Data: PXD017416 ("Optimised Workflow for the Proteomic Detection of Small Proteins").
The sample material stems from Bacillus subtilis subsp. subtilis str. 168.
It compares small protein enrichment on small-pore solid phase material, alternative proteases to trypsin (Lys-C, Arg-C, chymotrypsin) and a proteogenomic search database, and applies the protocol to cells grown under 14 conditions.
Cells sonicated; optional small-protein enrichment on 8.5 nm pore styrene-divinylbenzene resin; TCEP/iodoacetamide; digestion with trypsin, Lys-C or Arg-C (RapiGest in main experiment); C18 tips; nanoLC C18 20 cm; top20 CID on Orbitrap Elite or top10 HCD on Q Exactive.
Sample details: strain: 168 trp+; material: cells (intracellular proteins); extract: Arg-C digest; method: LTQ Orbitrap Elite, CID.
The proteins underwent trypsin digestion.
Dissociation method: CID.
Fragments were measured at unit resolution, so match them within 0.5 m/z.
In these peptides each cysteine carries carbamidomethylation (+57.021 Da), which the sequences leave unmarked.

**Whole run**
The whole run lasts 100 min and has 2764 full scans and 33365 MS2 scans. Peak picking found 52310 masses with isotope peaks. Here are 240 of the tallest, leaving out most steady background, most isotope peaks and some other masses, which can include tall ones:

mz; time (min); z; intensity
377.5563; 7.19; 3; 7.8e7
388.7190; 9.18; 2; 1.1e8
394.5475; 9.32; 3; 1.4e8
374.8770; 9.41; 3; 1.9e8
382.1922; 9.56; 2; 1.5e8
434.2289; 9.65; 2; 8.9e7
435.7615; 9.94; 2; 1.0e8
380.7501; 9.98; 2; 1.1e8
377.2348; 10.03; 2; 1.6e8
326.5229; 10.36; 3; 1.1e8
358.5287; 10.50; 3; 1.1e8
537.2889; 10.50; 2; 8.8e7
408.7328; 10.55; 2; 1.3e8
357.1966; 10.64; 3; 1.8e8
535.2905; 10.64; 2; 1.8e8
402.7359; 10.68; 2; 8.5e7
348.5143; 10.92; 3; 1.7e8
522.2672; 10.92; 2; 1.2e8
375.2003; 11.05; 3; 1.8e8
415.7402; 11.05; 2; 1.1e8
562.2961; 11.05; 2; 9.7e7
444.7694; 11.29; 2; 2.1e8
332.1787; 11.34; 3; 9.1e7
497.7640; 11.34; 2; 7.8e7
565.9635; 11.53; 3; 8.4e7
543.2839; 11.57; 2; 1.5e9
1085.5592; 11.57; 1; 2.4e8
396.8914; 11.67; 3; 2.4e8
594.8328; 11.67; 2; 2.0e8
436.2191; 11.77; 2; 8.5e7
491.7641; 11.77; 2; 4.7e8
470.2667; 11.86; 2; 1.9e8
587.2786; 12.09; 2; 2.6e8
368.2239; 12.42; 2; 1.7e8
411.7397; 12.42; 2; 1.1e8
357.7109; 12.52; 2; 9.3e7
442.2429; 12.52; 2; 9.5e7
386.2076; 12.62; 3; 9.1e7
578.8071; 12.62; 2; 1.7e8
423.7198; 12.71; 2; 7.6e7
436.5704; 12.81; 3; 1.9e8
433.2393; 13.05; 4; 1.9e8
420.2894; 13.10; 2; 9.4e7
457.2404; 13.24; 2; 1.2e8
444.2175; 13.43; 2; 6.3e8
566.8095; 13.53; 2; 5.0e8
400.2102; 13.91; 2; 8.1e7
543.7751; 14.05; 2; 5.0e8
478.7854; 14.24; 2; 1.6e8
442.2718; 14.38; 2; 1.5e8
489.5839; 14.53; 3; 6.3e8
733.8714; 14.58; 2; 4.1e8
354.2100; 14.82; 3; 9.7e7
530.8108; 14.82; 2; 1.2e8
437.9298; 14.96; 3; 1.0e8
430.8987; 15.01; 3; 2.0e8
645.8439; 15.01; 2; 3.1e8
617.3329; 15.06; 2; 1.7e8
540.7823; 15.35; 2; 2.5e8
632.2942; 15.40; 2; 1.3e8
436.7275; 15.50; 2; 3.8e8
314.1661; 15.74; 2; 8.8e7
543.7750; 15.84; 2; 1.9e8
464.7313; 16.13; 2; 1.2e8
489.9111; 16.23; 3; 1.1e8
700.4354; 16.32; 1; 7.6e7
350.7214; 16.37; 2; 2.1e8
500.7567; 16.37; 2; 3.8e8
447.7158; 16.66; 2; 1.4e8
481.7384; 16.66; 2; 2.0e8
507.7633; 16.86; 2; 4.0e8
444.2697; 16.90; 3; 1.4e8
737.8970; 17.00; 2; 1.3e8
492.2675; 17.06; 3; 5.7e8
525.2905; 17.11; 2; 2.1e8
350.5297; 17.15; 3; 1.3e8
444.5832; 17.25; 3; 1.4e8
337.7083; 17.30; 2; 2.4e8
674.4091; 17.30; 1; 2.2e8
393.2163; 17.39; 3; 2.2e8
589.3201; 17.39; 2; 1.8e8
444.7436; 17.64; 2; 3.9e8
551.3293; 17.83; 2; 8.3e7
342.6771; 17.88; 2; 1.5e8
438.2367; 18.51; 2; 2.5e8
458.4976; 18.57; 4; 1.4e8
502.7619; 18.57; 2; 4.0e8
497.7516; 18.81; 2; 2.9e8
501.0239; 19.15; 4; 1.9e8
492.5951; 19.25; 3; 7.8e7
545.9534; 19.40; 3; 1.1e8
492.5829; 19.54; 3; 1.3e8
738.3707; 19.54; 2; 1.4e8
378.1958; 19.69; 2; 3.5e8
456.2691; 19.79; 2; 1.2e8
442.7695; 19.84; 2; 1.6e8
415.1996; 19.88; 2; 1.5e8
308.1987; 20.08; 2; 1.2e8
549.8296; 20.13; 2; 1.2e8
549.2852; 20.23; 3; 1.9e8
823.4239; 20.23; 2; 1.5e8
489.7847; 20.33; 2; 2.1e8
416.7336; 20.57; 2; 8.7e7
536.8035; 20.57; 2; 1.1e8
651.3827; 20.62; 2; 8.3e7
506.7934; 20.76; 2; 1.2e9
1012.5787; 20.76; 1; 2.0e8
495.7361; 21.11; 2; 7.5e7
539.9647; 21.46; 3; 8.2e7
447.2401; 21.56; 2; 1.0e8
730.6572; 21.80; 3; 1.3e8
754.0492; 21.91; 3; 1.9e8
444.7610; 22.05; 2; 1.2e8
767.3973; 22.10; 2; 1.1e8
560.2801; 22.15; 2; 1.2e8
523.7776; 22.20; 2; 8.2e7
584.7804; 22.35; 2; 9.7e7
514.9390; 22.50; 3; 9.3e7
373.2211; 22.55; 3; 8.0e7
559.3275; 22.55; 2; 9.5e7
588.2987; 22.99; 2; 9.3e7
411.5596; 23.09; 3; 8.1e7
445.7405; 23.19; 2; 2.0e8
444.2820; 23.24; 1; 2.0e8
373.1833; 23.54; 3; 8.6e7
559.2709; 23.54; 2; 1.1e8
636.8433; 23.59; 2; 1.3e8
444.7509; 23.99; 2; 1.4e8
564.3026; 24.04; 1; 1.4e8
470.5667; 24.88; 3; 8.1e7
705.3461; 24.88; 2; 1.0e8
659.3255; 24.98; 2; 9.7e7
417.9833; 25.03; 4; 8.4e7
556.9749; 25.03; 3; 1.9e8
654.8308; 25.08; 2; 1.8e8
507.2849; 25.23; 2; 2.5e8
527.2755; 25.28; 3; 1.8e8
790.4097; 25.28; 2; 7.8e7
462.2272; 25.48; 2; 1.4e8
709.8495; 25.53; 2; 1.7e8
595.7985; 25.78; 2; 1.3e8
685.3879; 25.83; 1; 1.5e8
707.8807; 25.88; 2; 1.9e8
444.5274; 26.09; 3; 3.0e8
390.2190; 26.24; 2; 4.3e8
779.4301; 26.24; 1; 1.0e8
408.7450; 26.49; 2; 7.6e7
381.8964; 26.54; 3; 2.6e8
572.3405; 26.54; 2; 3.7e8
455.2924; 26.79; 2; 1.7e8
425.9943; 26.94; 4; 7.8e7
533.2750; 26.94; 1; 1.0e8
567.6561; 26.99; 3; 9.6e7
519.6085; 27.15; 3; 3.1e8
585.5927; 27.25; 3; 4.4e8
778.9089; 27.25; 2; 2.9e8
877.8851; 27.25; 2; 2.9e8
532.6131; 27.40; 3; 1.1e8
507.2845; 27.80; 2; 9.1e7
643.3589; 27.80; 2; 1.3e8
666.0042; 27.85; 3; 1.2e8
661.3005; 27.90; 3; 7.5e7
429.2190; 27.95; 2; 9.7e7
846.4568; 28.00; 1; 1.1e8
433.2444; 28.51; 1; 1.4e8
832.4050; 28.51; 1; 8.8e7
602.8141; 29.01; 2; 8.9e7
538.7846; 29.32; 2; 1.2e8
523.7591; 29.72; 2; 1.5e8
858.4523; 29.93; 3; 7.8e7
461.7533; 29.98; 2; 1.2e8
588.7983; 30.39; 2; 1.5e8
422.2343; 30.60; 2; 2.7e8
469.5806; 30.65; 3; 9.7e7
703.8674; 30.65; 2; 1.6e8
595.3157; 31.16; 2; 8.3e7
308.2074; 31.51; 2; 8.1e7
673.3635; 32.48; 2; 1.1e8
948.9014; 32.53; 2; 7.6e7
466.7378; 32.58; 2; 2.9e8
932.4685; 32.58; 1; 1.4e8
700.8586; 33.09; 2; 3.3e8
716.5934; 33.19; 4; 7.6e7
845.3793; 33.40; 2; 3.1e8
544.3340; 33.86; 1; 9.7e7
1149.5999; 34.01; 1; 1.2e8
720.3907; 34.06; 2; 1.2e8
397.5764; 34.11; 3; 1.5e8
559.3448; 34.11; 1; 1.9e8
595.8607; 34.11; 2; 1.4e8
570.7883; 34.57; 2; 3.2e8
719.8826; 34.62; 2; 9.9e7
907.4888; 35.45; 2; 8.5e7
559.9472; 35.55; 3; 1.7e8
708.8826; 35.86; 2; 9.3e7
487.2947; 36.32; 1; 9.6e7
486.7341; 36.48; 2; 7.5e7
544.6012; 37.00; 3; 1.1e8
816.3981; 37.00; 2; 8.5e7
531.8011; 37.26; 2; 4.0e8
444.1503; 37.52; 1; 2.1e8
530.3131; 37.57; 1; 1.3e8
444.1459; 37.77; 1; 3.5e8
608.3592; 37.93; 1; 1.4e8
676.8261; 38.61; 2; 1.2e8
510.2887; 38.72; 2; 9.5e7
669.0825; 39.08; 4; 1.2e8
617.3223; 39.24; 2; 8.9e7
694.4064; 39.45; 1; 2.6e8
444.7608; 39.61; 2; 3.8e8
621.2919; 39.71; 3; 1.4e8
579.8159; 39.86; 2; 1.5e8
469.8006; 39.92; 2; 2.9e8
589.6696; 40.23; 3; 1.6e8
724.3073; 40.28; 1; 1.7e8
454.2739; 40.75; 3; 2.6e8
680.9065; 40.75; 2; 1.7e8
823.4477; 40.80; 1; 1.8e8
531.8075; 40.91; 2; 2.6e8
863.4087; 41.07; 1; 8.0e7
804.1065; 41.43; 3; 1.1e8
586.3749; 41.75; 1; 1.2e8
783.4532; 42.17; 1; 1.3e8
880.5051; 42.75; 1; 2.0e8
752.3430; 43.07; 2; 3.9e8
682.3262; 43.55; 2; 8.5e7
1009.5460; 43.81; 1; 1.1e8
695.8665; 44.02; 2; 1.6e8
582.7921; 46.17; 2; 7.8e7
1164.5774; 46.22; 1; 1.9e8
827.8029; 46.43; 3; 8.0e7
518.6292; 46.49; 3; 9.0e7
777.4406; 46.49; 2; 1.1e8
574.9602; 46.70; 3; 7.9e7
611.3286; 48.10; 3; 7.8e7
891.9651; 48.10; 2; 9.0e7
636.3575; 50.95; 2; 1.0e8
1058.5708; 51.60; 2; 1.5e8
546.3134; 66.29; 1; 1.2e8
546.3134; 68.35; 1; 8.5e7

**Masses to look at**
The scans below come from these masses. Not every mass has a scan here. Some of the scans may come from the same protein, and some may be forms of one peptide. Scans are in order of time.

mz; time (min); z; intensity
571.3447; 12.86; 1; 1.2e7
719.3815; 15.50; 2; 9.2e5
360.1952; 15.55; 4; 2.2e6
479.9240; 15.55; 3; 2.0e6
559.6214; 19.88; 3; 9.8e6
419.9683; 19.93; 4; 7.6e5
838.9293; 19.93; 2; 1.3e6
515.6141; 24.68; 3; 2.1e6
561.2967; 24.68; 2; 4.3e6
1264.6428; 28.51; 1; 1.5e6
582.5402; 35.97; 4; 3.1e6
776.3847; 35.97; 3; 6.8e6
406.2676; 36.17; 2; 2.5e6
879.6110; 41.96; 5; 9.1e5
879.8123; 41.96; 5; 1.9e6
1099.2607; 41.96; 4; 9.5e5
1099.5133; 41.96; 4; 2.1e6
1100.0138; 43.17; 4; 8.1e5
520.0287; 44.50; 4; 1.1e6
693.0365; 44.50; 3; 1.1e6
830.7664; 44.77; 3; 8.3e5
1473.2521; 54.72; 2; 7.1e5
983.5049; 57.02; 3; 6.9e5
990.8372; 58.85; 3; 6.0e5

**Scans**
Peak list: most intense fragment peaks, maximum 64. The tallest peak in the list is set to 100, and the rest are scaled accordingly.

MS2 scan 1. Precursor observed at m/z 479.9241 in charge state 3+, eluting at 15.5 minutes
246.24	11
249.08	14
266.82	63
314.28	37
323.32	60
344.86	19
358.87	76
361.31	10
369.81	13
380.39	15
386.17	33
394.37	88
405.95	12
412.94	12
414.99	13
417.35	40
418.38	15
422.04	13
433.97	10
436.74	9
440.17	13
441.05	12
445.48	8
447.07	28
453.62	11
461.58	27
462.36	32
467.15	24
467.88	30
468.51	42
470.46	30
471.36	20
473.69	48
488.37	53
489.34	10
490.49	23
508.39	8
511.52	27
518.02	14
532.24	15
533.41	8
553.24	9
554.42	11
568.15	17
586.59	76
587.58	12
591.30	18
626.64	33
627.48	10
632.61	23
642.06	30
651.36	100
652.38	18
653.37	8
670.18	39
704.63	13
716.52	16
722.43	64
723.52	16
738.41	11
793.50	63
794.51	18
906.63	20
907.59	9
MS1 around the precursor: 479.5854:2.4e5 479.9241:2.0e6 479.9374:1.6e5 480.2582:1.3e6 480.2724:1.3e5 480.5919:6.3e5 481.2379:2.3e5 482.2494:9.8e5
Leading candidate: HEHKLAAYALER
Confidence: confident, 99%
Protein: Cysteine desulfurase SufS (sufS, O32164)
Ion assignments:
m/z 266.82: b_4++
m/z 323.32: b_5++
m/z 358.87: b_6++
m/z 386.17: b_3-H2O
m/z 394.37: b_7++
m/z 417.35: y_3
m/z 418.38: y_3 isotope
m/z 488.37: y_4
m/z 489.34: y_4 isotope
m/z 511.52: b_9++
m/z 518.02: y_9++
m/z 532.24: b_4
m/z 568.15: b_10++
m/z 586.59: y_10++
m/z 632.61: b_11++
m/z 651.36: y_5
m/z 652.38: y_5 isotope
m/z 716.52: b_6
m/z 722.43: y_6
m/z 723.52: y_6 isotope
m/z 793.50: y_7
m/z 794.51: y_7 isotope
m/z 906.63: y_8
m/z 907.59: y_8 isotope

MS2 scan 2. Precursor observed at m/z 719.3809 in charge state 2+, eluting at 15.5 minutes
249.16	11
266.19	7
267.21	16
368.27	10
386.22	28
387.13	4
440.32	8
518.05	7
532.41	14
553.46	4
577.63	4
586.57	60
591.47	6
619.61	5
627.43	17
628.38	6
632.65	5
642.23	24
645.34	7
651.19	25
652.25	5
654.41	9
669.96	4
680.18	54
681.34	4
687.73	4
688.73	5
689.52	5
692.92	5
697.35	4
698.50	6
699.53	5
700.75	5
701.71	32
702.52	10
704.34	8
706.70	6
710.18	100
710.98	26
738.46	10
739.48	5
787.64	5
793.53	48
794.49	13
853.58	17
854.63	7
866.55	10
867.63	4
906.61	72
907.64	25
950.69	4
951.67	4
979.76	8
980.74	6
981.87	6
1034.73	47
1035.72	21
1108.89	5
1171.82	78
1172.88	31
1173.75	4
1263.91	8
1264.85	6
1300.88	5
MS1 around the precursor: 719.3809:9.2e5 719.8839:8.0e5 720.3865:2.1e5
The same neutral mass as scan 1, at another charge and at about the same time. Recurring here: scan 1's b_4, y_7, y_8, y_9++ and y_10++.
Leading candidate: HEHKLAAYALER
Confidence: confident, 99%
Protein: Cysteine desulfurase SufS (sufS, O32164)
Ion assignments:
m/z 249.16: b_2-H2O
m/z 267.21: b_2
m/z 386.22: b_3-H2O
m/z 387.13: b_3-H2O isotope
m/z 518.05: y_9++
m/z 532.41: b_4
m/z 586.57: y_10++
m/z 627.43: b_5-H2O
m/z 645.34: b_5
m/z 651.19: y_11++
m/z 698.50: b_6-H2O
m/z 710.18: precursor-H2O++
m/z 787.64: b_7
m/z 793.53: y_7
m/z 794.49: y_7 isotope
m/z 906.61: y_8
m/z 907.64: y_8 isotope
m/z 950.69: b_8
m/z 1034.73: y_9
m/z 1035.72: y_9 isotope
m/z 1171.82: y_10
m/z 1172.88: y_10 isotope
m/z 1263.91: b_11
m/z 1264.85: b_11 isotope
m/z 1300.88: y_11

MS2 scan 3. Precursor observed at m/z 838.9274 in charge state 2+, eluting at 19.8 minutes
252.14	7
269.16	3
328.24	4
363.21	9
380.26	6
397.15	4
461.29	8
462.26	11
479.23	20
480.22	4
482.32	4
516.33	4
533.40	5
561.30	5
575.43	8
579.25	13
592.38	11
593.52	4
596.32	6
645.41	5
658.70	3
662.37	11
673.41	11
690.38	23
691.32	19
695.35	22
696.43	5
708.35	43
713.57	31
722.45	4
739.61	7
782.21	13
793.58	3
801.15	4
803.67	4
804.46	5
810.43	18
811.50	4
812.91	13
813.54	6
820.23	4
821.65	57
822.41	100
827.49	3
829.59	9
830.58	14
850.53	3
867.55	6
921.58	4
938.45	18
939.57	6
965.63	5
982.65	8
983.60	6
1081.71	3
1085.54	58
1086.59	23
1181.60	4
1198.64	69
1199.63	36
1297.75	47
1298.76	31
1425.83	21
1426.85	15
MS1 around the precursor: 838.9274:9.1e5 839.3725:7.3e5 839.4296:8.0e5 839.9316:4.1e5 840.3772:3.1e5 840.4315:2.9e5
Leading candidate: NHKVIFQDVNSGYR
Confidence: confident, 99%
Protein: Large ribosomal subunit protein bL31B (rpmE2, O34967)
Ion assignments:
m/z 252.14: b_2
m/z 363.21: b_3-NH3
m/z 380.26: b_3
m/z 461.29: b_4-H2O
m/z 462.26: b_4-NH3
m/z 479.23: b_4
m/z 480.22: b_4 isotope
m/z 482.32: y_4
m/z 575.43: b_5-NH3
m/z 579.25: y_5-NH3
m/z 592.38: b_5
m/z 593.52: b_5 isotope
m/z 596.32: y_5
m/z 695.35: y_6
m/z 696.43: y_6 isotope
m/z 713.57: y_12++
m/z 722.45: b_6-NH3
m/z 739.61: b_6
m/z 782.21: y_13++
m/z 810.43: y_7
m/z 811.50: y_7 isotope
m/z 850.53: b_7-NH3
m/z 867.55: b_7
m/z 938.45: y_8
m/z 939.57: y_8 isotope
m/z 965.63: b_8-NH3
m/z 982.65: b_8
m/z 983.60: b_8 isotope
m/z 1081.71: b_9
m/z 1085.54: y_9
m/z 1086.59: y_9 isotope
m/z 1181.60: y_10-NH3
m/z 1198.64: y_10
m/z 1199.63: y_10 isotope
m/z 1297.75: y_11
m/z 1298.76: y_11 isotope
m/z 1425.83: y_12
m/z 1426.85: y_12 isotope

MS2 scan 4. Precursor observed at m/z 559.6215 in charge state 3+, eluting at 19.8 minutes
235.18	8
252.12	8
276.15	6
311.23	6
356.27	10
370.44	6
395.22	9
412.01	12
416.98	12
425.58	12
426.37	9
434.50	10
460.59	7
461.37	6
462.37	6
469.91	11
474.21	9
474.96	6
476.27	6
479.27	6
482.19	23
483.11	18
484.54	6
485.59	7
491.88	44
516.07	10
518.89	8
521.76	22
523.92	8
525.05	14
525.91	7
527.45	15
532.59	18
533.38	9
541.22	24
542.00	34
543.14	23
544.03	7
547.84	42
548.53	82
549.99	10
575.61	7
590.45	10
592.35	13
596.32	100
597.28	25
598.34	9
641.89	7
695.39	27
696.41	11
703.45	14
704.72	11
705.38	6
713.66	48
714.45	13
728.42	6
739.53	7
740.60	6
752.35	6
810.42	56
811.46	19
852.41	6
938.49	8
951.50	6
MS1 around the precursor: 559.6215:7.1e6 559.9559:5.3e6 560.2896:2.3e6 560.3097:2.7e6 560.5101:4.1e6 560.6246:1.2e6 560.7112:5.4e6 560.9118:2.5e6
Same neutral mass as scan 3, in a different charge state and at about the same time. Recurring here: that scan's b_5, b_6, y_4, y_5, y_6, y_7, y_8 and y_12++.
Leading candidate: NHKVIFQDVNSGYR
Confidence: confident, 99%
Protein: Large ribosomal subunit protein bL31B (rpmE2, O34967)
Ion assignments:
m/z 235.18: b_2-NH3
m/z 252.12: b_2
m/z 370.44: b_6++
m/z 395.22: y_3
m/z 434.50: b_7++
m/z 462.37: b_4-NH3
m/z 469.91: y_8++
m/z 479.27: b_4
m/z 482.19: y_4
m/z 491.88: b_8++
m/z 541.22: b_9++
m/z 592.35: b_5
m/z 596.32: y_5
m/z 597.28: y_5 isotope
m/z 641.89: b_11++
m/z 695.39: y_6
m/z 696.41: y_6 isotope
m/z 713.66: y_12++
m/z 739.53: b_6
m/z 810.42: y_7
m/z 811.46: y_7 isotope
m/z 938.49: y_8

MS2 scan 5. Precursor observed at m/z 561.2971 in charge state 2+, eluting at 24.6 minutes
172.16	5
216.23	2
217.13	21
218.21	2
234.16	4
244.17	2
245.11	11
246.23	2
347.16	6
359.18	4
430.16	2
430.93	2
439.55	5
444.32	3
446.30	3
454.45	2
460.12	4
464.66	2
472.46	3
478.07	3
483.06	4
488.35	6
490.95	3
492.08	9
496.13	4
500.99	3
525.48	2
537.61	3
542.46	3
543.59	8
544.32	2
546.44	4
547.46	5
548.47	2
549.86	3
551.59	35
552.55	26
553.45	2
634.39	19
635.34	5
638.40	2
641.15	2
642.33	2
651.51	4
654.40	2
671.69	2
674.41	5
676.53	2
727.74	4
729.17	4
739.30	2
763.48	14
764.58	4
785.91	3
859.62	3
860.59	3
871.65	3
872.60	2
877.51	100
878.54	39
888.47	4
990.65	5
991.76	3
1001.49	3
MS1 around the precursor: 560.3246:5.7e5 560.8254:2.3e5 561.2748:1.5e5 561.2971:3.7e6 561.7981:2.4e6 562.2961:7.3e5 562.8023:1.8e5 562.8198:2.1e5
Leading candidate: MINESTVLSK
Confidence: confident, 99%
Protein: Uncharacterized protein YxbA (yxbA, P46325)
Ion assignments:
m/z 217.13: a_2 or y_2-NH3
m/z 234.16: y_2
m/z 245.11: b_2
m/z 347.16: y_3
m/z 359.18: b_3
m/z 446.30: y_4
m/z 488.35: b_4
m/z 547.46: y_5
m/z 548.47: y_5 isotope
m/z 634.39: y_6
m/z 635.34: y_6 isotope
m/z 676.53: b_6
m/z 763.48: y_7
m/z 764.58: y_7 isotope
m/z 859.62: y_8-H2O
m/z 877.51: y_8
m/z 878.54: y_8 isotope
m/z 888.47: b_8
m/z 990.65: y_9
m/z 991.76: y_9 isotope

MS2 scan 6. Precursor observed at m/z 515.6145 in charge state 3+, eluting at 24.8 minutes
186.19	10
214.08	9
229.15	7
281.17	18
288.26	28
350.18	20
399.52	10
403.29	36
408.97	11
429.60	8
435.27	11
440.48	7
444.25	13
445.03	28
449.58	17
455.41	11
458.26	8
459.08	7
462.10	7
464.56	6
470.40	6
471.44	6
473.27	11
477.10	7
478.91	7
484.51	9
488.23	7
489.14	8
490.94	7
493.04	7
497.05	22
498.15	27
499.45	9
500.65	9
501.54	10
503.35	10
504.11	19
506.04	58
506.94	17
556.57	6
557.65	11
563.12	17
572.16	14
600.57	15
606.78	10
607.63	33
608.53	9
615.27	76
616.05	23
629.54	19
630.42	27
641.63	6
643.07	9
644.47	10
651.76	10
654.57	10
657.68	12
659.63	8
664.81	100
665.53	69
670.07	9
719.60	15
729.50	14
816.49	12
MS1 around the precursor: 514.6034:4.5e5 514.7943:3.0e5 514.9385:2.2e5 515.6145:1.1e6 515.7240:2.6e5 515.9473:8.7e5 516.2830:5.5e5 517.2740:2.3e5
Leading candidate: VKGTTLEGENIDIR
Confidence: possible, 60%
Protein: Peptide deformylase 2 (defB, Q45495), if the peptide is right
Ion assignments:
m/z 288.26: y_2
m/z 403.29: y_3
m/z 408.97: y_7++
m/z 458.26: b_9++
m/z 470.40: b_5-NH3
m/z 473.27: y_8++
m/z 572.16: b_11++
m/z 629.54: b_12++
m/z 630.42: y_5
m/z 659.63: y_12++
m/z 729.50: b_7
m/z 816.49: y_7

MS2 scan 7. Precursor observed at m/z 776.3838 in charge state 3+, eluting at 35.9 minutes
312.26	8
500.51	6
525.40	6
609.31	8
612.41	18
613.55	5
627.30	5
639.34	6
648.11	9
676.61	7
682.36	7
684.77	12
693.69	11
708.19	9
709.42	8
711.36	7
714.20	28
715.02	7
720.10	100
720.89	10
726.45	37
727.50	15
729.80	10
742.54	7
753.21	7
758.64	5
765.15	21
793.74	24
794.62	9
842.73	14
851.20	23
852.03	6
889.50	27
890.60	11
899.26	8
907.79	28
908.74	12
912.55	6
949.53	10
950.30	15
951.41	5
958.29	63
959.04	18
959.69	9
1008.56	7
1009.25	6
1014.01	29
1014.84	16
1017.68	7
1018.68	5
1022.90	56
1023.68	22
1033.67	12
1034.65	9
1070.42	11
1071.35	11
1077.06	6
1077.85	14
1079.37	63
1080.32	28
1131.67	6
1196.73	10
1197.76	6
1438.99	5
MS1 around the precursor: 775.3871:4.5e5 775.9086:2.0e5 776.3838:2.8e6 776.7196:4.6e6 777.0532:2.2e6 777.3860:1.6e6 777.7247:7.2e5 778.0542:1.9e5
Leading candidate: AVIETLDKYYNQYNSNVHR
Confidence: confident, 99%
Protein: Cysteine desulfurase SufS (sufS, O32164)
Ion assignments:
m/z 312.26: y_2
m/z 525.40: y_4
m/z 609.31: b_6-H2O
m/z 612.41: y_5
m/z 613.55: y_5 isotope
m/z 627.30: b_6
m/z 648.11: y_10++
m/z 682.36: y_16+++
m/z 720.10: b_12++ or y_17+++
m/z 726.45: y_6
m/z 727.50: y_6 isotope
m/z 729.80: y_11++
m/z 742.54: b_7
m/z 793.74: y_12++
m/z 851.20: y_13++
m/z 889.50: y_7
m/z 890.60: y_7 isotope
m/z 907.79: y_14++
m/z 958.29: y_15++
m/z 1008.56: b_17++
m/z 1017.68: y_8
m/z 1018.68: y_8 isotope
m/z 1022.90: y_16++
m/z 1033.67: b_9
m/z 1034.65: b_9 isotope
m/z 1077.06: b_18++
m/z 1079.37: y_17++
m/z 1131.67: y_9
m/z 1196.73: b_10
m/z 1197.76: b_10 isotope
m/z 1438.99: b_12

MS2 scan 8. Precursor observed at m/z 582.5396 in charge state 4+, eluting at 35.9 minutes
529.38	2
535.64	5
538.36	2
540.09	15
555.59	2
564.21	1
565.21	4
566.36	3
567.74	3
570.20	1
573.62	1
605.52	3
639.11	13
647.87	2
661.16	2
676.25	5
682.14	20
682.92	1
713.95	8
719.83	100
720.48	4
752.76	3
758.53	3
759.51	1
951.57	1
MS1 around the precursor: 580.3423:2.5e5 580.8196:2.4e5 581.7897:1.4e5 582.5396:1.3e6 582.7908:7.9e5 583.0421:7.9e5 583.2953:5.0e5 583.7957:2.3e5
Leading candidate: AVIETLDKYYNQYNSNVHR
Confidence: confident, 99%
Protein: Cysteine desulfurase SufS (sufS, O32164)
Ion assignments:
m/z 567.74: y_13+++
m/z 605.52: y_14+++
m/z 639.11: y_15+++ or y_10-H2O++
m/z 647.87: y_10++
m/z 682.14: y_16+++
m/z 713.95: y_17-H2O+++
m/z 719.83: b_12++ or y_17+++
m/z 752.76: y_18+++

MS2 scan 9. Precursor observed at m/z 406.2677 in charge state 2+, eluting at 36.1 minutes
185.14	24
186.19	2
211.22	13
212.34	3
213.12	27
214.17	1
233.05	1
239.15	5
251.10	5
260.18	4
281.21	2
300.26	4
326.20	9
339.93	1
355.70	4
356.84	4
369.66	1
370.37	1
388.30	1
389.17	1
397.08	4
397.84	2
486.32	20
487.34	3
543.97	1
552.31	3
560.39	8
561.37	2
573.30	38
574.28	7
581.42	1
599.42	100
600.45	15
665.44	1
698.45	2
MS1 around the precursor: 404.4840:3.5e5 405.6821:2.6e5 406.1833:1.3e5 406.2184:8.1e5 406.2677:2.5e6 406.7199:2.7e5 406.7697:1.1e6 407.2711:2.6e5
Leading candidate: VLPELLK
Confidence: unlikely, 30%
Alternatives: VIPELLK - unlikely, 30%
I/L variants: identical fragment masses.
Protein: UPF0754 membrane protein YheB (yheB, O07543), if the peptide is right
Ion assignments, assuming the first:
m/z 185.14: a_2
m/z 213.12: b_2
m/z 260.18: y_2
m/z 300.26: y_5++
m/z 552.31: b_5
m/z 599.42: y_5
m/z 600.45: y_5 isotope

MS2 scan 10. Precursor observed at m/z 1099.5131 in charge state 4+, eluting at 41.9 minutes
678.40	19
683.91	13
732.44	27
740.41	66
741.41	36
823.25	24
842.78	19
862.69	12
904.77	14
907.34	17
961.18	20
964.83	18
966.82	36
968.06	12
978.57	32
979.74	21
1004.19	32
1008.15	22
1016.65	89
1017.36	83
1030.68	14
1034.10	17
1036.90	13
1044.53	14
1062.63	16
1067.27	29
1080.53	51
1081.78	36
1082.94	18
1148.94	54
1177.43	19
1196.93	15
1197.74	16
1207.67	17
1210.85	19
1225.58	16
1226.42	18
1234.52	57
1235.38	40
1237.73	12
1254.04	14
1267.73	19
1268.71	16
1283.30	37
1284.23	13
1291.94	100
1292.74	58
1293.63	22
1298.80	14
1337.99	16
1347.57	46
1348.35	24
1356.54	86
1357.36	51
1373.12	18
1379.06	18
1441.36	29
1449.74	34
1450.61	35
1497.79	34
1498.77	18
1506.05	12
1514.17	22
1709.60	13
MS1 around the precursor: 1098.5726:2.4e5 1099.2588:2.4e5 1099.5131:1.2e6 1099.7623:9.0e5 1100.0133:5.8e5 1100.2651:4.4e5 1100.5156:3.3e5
Leading candidate: FLSTSTKTSNETAEWEDGN(deam)TYPVIKVEVSSDTHPFYTGR
Confidence: likely, 75%
Alternatives: FLSTSTKTSN(deam)ETAEWEDGNTYPVIKVEVSSDTHPFYTGR - unlikely, 5%
The fragments leave the site open.
Protein: Large ribosomal subunit protein bL31B (rpmE2, O34967), if the peptide is right
Ion assignments, assuming the first:
m/z 683.91: y_12++
m/z 740.41: y_6
m/z 741.41: y_6 isotope
m/z 842.78: b_15++
m/z 964.83: b_17++
m/z 978.57: y_8
m/z 979.74: y_8 isotope
m/z 1016.65: y_18++
m/z 1148.94: y_20++
m/z 1177.43: y_31+++
m/z 1234.52: y_22++
m/z 1267.73: y_11
m/z 1268.71: y_11 isotope
m/z 1291.94: y_23++
m/z 1356.54: y_24++
m/z 1449.74: y_25++
m/z 1450.61: b_26++
m/z 1497.79: b_14
m/z 1498.77: b_14 isotope
m/z 1514.17: y_26++
m/z 1709.60: b_31++

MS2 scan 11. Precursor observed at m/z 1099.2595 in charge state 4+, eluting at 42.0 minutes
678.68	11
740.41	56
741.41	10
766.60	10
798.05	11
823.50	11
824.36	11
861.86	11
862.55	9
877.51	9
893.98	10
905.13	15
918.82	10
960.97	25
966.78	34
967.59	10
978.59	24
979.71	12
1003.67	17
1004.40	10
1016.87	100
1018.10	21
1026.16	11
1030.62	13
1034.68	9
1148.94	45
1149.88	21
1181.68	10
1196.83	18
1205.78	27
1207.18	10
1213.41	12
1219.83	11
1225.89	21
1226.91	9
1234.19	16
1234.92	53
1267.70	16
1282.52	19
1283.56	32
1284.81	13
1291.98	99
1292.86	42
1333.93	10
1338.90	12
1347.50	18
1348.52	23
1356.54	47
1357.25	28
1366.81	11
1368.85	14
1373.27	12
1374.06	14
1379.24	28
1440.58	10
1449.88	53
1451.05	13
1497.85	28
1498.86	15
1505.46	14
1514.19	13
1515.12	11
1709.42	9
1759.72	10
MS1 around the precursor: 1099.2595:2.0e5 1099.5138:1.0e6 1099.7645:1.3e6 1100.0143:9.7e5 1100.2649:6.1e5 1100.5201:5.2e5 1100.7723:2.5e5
Leading candidate: FLSTSTKTSNETAEWEDGNTYPVIKVEVSSDTHPFYTGR
Confidence: confident, 99%
Protein: Large ribosomal subunit protein bL31B (rpmE2, O34967)
Ion assignments:
m/z 740.41: y_6
m/z 741.41: y_6 isotope
m/z 798.05: y_14++
m/z 823.50: y_22+++
m/z 861.86: y_23+++ or y_15++
m/z 877.51: y_7
m/z 918.82: y_16++
m/z 966.78: y_25+++
m/z 978.59: y_8
m/z 979.71: y_8 isotope
m/z 1016.87: y_18++
m/z 1148.94: y_20++
m/z 1196.83: b_11 or y_21-H2O++
m/z 1205.78: y_21++
m/z 1234.19: y_22++
m/z 1267.70: y_11
m/z 1291.98: y_23++
m/z 1356.54: y_24++
m/z 1366.81: y_12
m/z 1368.85: b_13
m/z 1497.85: b_14
m/z 1498.86: b_14 isotope
m/z 1759.72: b_32++

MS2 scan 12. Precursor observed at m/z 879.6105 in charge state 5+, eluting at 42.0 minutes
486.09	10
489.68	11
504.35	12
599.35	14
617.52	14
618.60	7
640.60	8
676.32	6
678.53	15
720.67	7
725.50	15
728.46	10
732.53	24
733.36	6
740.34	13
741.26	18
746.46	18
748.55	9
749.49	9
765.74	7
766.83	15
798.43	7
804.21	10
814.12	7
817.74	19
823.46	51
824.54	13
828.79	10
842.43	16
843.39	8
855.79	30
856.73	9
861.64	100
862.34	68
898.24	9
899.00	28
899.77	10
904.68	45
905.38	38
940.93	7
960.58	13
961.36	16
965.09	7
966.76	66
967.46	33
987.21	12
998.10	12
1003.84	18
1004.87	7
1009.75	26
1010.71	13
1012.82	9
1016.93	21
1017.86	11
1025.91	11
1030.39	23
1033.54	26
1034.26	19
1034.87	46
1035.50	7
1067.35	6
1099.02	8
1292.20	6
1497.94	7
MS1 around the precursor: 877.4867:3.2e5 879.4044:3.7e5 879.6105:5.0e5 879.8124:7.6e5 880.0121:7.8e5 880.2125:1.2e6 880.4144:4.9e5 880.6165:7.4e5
The same neutral mass as scan 11, in a different charge state and at about the same time. Recurring here: that scan's b_14, y_6, y_22+++ and y_25+++.
Leading candidate: FLSTSTKTSNETAEWEDGNTYPVIKVEVSSDTHPFYTGR
Confidence: probable, 90%
Protein: Large ribosomal subunit protein bL31B (rpmE2, O34967)
Ion assignments:
m/z 732.53: y_19+++
m/z 740.34: y_6
m/z 748.55: y_13++ or b_7-NH3
m/z 749.49: b_14++
m/z 804.21: y_21+++
m/z 823.46: y_22+++
m/z 842.43: b_15++
m/z 861.64: y_23+++
m/z 862.34: y_15++
m/z 904.68: y_24+++
m/z 961.36: y_8-NH3 or b_26-H2O+++
m/z 966.76: y_25+++
m/z 967.46: b_26+++
m/z 1009.75: y_26+++
m/z 1033.54: y_27+++
m/z 1067.35: b_10
m/z 1497.94: b_14

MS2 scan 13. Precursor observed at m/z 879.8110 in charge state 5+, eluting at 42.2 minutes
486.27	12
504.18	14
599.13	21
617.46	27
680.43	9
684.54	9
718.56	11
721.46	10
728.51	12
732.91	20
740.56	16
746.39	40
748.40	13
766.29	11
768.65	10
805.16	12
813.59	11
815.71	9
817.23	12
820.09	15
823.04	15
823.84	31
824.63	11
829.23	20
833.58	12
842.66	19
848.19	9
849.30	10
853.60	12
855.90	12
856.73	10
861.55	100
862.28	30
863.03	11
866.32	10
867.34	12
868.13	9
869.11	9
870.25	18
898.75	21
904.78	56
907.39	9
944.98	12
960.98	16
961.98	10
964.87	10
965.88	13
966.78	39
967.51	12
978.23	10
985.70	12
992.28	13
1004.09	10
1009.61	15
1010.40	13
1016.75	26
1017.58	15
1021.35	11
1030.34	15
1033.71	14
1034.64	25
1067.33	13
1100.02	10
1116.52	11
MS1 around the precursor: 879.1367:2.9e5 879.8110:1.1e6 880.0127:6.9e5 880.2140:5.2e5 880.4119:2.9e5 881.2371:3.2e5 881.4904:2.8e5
Leading candidate: FLSTSTKTSN(deam)ETAEWEDGNTYPVIKVEVSSDTHPFYTGR
Confidence: unlikely, 35%
Alternatives: FLSTSTKTSNETAEWEDGNTYPVIKVEVSSDTHPFYTGR picked at isotope +1 - unlikely, 20%; FLSTSTKTSNETAEWEDGN(deam)TYPVIKVEVSSDTHPFYTGR - unlikely, 10%
A deamidated peptide is hard to tell from a heavier isotope of the unmodified one.
Protein: Large ribosomal subunit protein bL31B (rpmE2, O34967), if the peptide is right
Ion assignments, assuming the first:
m/z 740.56: y_6
m/z 748.40: b_7-NH3 or y_13++
m/z 861.55: y_23+++
m/z 862.28: y_15++
m/z 866.32: b_8
m/z 904.78: y_24+++
m/z 966.78: y_25+++

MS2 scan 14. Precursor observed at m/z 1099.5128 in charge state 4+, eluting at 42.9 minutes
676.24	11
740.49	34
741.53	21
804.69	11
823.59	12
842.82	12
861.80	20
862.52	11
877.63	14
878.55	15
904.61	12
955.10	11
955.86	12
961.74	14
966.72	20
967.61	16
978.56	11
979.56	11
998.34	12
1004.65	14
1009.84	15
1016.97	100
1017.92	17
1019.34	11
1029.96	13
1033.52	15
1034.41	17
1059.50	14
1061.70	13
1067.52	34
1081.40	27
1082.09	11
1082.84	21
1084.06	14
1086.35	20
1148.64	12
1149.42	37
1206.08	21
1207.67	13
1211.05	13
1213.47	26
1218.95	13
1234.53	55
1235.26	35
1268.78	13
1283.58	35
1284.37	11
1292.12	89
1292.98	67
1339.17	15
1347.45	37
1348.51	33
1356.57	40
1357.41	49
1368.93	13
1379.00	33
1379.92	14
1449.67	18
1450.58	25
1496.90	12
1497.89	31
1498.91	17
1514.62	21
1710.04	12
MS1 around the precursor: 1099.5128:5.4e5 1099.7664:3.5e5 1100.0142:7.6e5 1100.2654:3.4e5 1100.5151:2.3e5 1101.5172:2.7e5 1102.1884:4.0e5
Relative to scan 12, this peptide measures about 1.01 Da heavier. The peaks in common include scan 12's b_14, b_15++, y_6 and y_21+++.
Leading candidate: FLSTSTKTSNETAEWEDGN(deam)TYPVIKVEVSSDTHPFYTGR
Confidence: probable, 85%
Protein: Large ribosomal subunit protein bL31B (rpmE2, O34967)
Ion assignments:
m/z 740.49: y_6
m/z 741.53: y_6 isotope
m/z 804.69: y_21+++
m/z 842.82: b_15++
m/z 877.63: y_7
m/z 978.56: y_8
m/z 1067.52: b_10 or y_28+++
m/z 1148.64: y_20++ or y_30+++
m/z 1206.08: y_21++
m/z 1234.53: y_22++
m/z 1292.12: y_23++
m/z 1356.57: y_24++
m/z 1368.93: b_13
m/z 1449.67: y_25++
m/z 1497.89: b_14
m/z 1498.91: b_14 isotope
m/z 1514.62: y_26++

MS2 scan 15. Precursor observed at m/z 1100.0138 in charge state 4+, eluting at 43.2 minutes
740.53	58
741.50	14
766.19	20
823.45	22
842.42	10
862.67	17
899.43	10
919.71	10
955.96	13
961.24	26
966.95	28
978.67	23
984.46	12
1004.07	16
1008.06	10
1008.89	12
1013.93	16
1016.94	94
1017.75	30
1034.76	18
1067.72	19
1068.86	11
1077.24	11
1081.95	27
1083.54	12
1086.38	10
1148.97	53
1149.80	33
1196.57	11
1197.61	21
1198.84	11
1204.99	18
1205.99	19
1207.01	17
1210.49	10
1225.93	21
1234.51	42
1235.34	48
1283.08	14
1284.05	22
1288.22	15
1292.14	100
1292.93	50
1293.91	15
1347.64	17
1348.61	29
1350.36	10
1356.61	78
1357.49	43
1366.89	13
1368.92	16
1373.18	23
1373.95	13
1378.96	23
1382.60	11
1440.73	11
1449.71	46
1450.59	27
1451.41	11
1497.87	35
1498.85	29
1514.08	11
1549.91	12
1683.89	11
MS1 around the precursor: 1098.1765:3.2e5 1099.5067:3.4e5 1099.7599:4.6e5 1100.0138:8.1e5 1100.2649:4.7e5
Leading candidate: FLSTSTKTSNETAEWEDGN(deam)TYPVIKVEVSSDTHPFYTGR picked at isotope +2
Confidence: probable, 90%
Protein: Large ribosomal subunit protein bL31B (rpmE2, O34967)
Ion assignments:
m/z 740.53: y_6
m/z 741.50: y_6 isotope
m/z 842.42: b_15++
m/z 978.67: y_8
m/z 1016.94: y_18++
m/z 1067.72: b_10
m/z 1068.86: b_10 isotope
m/z 1148.97: y_20++
m/z 1196.57: b_11
m/z 1234.51: y_22++
m/z 1292.14: y_23++
m/z 1350.36: y_36+++
m/z 1356.61: y_24++
m/z 1366.89: y_12
m/z 1368.92: b_13
m/z 1449.71: y_25++
m/z 1497.87: b_14
m/z 1498.85: b_14 isotope
m/z 1549.91: y_27++
m/z 1683.89: b_15

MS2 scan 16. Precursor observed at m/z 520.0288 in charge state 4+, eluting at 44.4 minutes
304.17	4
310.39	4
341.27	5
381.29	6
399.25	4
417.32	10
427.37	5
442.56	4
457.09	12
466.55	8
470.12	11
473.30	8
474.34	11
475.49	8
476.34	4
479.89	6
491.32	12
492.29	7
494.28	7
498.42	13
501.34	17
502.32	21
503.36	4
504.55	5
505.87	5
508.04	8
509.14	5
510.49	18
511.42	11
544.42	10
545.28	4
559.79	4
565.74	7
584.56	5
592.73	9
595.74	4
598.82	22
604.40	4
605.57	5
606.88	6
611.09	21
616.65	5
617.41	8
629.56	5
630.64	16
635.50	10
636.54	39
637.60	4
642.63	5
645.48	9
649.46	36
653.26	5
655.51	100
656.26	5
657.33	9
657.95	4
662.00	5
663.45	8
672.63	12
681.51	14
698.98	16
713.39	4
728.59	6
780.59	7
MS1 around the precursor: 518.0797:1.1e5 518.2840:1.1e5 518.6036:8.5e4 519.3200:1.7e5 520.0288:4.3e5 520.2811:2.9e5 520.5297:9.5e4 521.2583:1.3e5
Leading candidate: LGLVDEKDGKDLLYTLER
Confidence: confident, 99%
Protein: UPF0358 protein YlaN (ylaN, O07638)
Ion assignments:
m/z 304.17: y_2
m/z 417.32: y_3
m/z 498.42: b_5
m/z 501.34: y_4-NH3
m/z 636.54: y_16+++
m/z 655.51: y_17+++
m/z 681.51: y_5
m/z 698.98: b_13++

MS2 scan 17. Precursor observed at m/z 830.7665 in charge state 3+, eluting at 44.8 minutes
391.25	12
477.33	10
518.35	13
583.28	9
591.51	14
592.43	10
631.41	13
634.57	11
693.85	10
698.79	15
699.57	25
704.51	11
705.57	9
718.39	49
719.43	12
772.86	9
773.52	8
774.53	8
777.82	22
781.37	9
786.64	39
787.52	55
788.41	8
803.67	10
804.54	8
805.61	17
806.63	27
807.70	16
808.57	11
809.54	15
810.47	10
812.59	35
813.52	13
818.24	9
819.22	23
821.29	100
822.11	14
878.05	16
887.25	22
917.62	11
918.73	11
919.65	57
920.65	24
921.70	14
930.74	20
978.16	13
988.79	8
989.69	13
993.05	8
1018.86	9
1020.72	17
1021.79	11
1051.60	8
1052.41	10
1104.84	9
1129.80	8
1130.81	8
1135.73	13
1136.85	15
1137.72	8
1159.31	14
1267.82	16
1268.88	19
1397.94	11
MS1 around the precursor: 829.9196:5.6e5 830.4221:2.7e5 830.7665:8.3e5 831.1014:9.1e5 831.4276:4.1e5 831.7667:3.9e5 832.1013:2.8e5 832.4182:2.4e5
Leading candidate: ATGATLKYIPLQEDGTISLEDVR
Confidence: confident, 99%
Protein: Cysteine desulfurase SufS (sufS, O32164)
Ion assignments:
m/z 518.35: y_4
m/z 631.41: y_5
m/z 693.85: b_13++
m/z 718.39: y_6
m/z 719.43: y_6 isotope
m/z 786.64: y_14++
m/z 806.63: b_8
m/z 807.70: b_8 isotope
m/z 887.25: b_17++
m/z 919.65: b_9
m/z 920.65: b_9 isotope
m/z 930.74: b_18++
m/z 988.79: y_17++
m/z 989.69: y_9
m/z 1051.60: b_20++
m/z 1104.84: y_10
m/z 1129.80: b_11

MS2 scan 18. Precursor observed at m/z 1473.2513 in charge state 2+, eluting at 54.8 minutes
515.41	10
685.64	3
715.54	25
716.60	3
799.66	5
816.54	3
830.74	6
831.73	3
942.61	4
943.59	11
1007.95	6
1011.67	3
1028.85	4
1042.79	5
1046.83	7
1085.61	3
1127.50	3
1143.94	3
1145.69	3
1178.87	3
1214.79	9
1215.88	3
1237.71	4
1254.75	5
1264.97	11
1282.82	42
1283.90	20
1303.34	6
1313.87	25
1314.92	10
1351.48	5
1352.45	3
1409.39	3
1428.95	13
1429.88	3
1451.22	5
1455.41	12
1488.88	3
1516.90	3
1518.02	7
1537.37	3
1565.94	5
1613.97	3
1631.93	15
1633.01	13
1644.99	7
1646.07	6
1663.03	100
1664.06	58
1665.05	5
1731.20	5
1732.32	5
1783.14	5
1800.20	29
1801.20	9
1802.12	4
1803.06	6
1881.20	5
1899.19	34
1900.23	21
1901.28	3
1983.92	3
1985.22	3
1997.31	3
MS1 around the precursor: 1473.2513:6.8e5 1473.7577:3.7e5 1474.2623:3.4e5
Leading candidate: AGLVTFNLDDVHPHDVATVLDAEGIAVR picked at isotope +1
Confidence: confident, 99%
Protein: Cysteine desulfurase SufS (sufS, O32164)
Ion assignments:
m/z 515.41: y_5
m/z 685.64: b_7-H2O
m/z 715.54: y_7
m/z 716.60: y_7 isotope
m/z 799.66: b_8-NH3
m/z 943.59: y_9
m/z 1042.79: y_10
m/z 1145.69: b_11
m/z 1178.87: y_22++
m/z 1214.79: y_12
m/z 1215.88: y_12 isotope
m/z 1254.75: a_12
m/z 1282.82: b_12
m/z 1283.90: b_12 isotope
m/z 1313.87: y_13
m/z 1314.92: y_13 isotope
m/z 1428.95: y_14
m/z 1429.88: y_14 isotope
m/z 1488.88: a_14
m/z 1516.90: b_14
m/z 1565.94: y_15
m/z 1613.97: b_15-H2O
m/z 1631.93: b_15
m/z 1633.01: b_15 isotope
m/z 1644.99: y_16-H2O
m/z 1663.03: y_16
m/z 1664.06: y_16 isotope
m/z 1783.14: y_17-NH3
m/z 1800.20: y_17
m/z 1801.20: y_17 isotope
m/z 1881.20: y_18-H2O
m/z 1899.19: y_18
m/z 1900.23: y_18 isotope
m/z 1985.22: b_19-NH3

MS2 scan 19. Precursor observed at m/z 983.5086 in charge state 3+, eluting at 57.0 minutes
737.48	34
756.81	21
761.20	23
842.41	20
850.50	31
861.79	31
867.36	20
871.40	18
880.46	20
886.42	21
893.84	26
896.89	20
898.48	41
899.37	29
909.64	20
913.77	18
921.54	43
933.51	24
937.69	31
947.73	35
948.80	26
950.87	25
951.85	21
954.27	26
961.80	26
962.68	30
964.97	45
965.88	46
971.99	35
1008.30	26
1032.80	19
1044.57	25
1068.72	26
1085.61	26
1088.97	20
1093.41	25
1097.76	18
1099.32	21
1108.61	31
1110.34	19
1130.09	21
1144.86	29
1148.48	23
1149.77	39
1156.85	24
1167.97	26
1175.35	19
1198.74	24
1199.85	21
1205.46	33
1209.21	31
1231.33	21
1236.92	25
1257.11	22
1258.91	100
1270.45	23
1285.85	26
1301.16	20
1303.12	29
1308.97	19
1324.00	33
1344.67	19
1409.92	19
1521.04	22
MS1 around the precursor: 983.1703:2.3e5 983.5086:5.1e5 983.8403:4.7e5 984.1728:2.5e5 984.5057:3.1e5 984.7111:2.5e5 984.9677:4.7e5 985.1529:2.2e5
Leading candidate: not identified

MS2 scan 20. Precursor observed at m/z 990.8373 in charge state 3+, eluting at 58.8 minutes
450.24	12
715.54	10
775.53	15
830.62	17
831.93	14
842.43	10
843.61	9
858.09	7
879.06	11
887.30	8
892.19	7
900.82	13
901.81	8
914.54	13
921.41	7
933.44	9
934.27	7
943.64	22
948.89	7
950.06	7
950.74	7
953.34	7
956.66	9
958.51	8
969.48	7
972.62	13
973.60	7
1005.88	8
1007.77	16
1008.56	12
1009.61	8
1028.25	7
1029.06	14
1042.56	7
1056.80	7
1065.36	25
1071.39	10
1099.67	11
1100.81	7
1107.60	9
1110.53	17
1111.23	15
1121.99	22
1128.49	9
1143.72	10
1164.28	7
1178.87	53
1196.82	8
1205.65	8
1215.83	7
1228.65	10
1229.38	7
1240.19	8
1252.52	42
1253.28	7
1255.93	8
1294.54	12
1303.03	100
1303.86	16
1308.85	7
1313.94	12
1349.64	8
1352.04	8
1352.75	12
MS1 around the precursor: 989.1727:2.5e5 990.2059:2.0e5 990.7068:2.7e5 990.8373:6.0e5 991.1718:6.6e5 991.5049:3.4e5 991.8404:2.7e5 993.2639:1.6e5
Leading candidate: (+26)-AGLVTFNLDDVHPHDVATVLDAEGIAVR
Confidence: likely, 65%
Protein: Cysteine desulfurase SufS (sufS, O32164), if the peptide is right
Ion assignments:
m/z 715.54: y_7
m/z 830.62: y_8
m/z 831.93: y_16++
m/z 842.43: b_8
m/z 879.06: b_16++
m/z 900.82: y_17++
m/z 914.54: b_17++
m/z 943.64: y_9
m/z 950.06: y_18++
m/z 1005.88: b_19-H2O++
m/z 1007.77: y_19++
m/z 1042.56: y_10
m/z 1065.36: y_20++
m/z 1071.39: b_20++
m/z 1121.99: y_21++
m/z 1143.72: y_11
m/z 1164.28: b_22++
m/z 1178.87: y_22++
m/z 1196.82: y_12-H2O
m/z 1228.65: b_23++
m/z 1252.52: y_23++
m/z 1303.03: y_24++
m/z 1308.85: b_12
m/z 1313.94: y_13 or b_25++
m/z 1349.64: b_26++

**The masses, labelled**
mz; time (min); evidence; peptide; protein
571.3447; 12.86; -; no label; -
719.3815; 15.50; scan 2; HEHKLAAYALER; sufS
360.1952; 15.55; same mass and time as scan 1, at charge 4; HEHKLAAYALER; sufS
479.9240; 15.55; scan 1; HEHKLAAYALER; sufS
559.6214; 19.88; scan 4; NHKVIFQDVNSGYR; rpmE2
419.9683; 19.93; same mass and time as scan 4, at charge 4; NHKVIFQDVNSGYR; rpmE2
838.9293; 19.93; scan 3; NHKVIFQDVNSGYR; rpmE2
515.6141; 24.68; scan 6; VKGTTLEGENIDIR (uncertain); defB, if the peptide is right
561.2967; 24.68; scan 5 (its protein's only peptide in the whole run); MINESTVLSK; yxbA (rests on one peptide)
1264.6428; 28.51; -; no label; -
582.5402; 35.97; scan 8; AVIETLDKYYNQYNSNVHR; sufS
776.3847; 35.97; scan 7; AVIETLDKYYNQYNSNVHR; sufS
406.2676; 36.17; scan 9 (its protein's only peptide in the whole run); VLPELLK (only a guess); yheB, if the peptide is right (rests on one peptide)
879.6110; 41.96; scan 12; FLSTSTKTSNETAEWEDGNTYPVIKVEVSSDTHPFYTGR; rpmE2
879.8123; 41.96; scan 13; FLSTSTKTSN(deam)ETAEWEDGNTYPVIKVEVSSDTHPFYTGR (only a guess); rpmE2, if the peptide is right
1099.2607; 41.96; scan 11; FLSTSTKTSNETAEWEDGNTYPVIKVEVSSDTHPFYTGR; rpmE2
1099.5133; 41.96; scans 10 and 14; FLSTSTKTSNETAEWEDGN(deam)TYPVIKVEVSSDTHPFYTGR; rpmE2
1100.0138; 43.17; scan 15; FLSTSTKTSNETAEWEDGN(deam)TYPVIKVEVSSDTHPFYTGR picked at isotope +2; rpmE2
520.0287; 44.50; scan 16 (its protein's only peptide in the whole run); LGLVDEKDGKDLLYTLER; ylaN (rests on one peptide)
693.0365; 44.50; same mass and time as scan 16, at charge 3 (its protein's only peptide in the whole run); LGLVDEKDGKDLLYTLER; ylaN (rests on one peptide)
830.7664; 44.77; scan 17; ATGATLKYIPLQEDGTISLEDVR; sufS
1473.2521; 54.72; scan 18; AGLVTFNLDDVHPHDVATVLDAEGIAVR picked at isotope +1; sufS
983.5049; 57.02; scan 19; no label; -
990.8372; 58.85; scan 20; (+26)-AGLVTFNLDDVHPHDVATVLDAEGIAVR (uncertain); sufS, if the peptide is right

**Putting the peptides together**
- Scans 1, 2, 7, 8, 17 and 18: 4 peptides of Cysteine desulfurase SufS (sufS, O32164). These scans cover residues 36-54, 134-156, 302-313 and 329-356 of its 406 residues. Scan 20 may belong here too.
- Scans 3, 4, 11, 12, 14 and 15: 2 peptides of Large ribosomal subunit protein bL31B (rpmE2, O34967). These scans cover residues 9-61 of its 82 residues. Scans 10 and 13 may belong here too.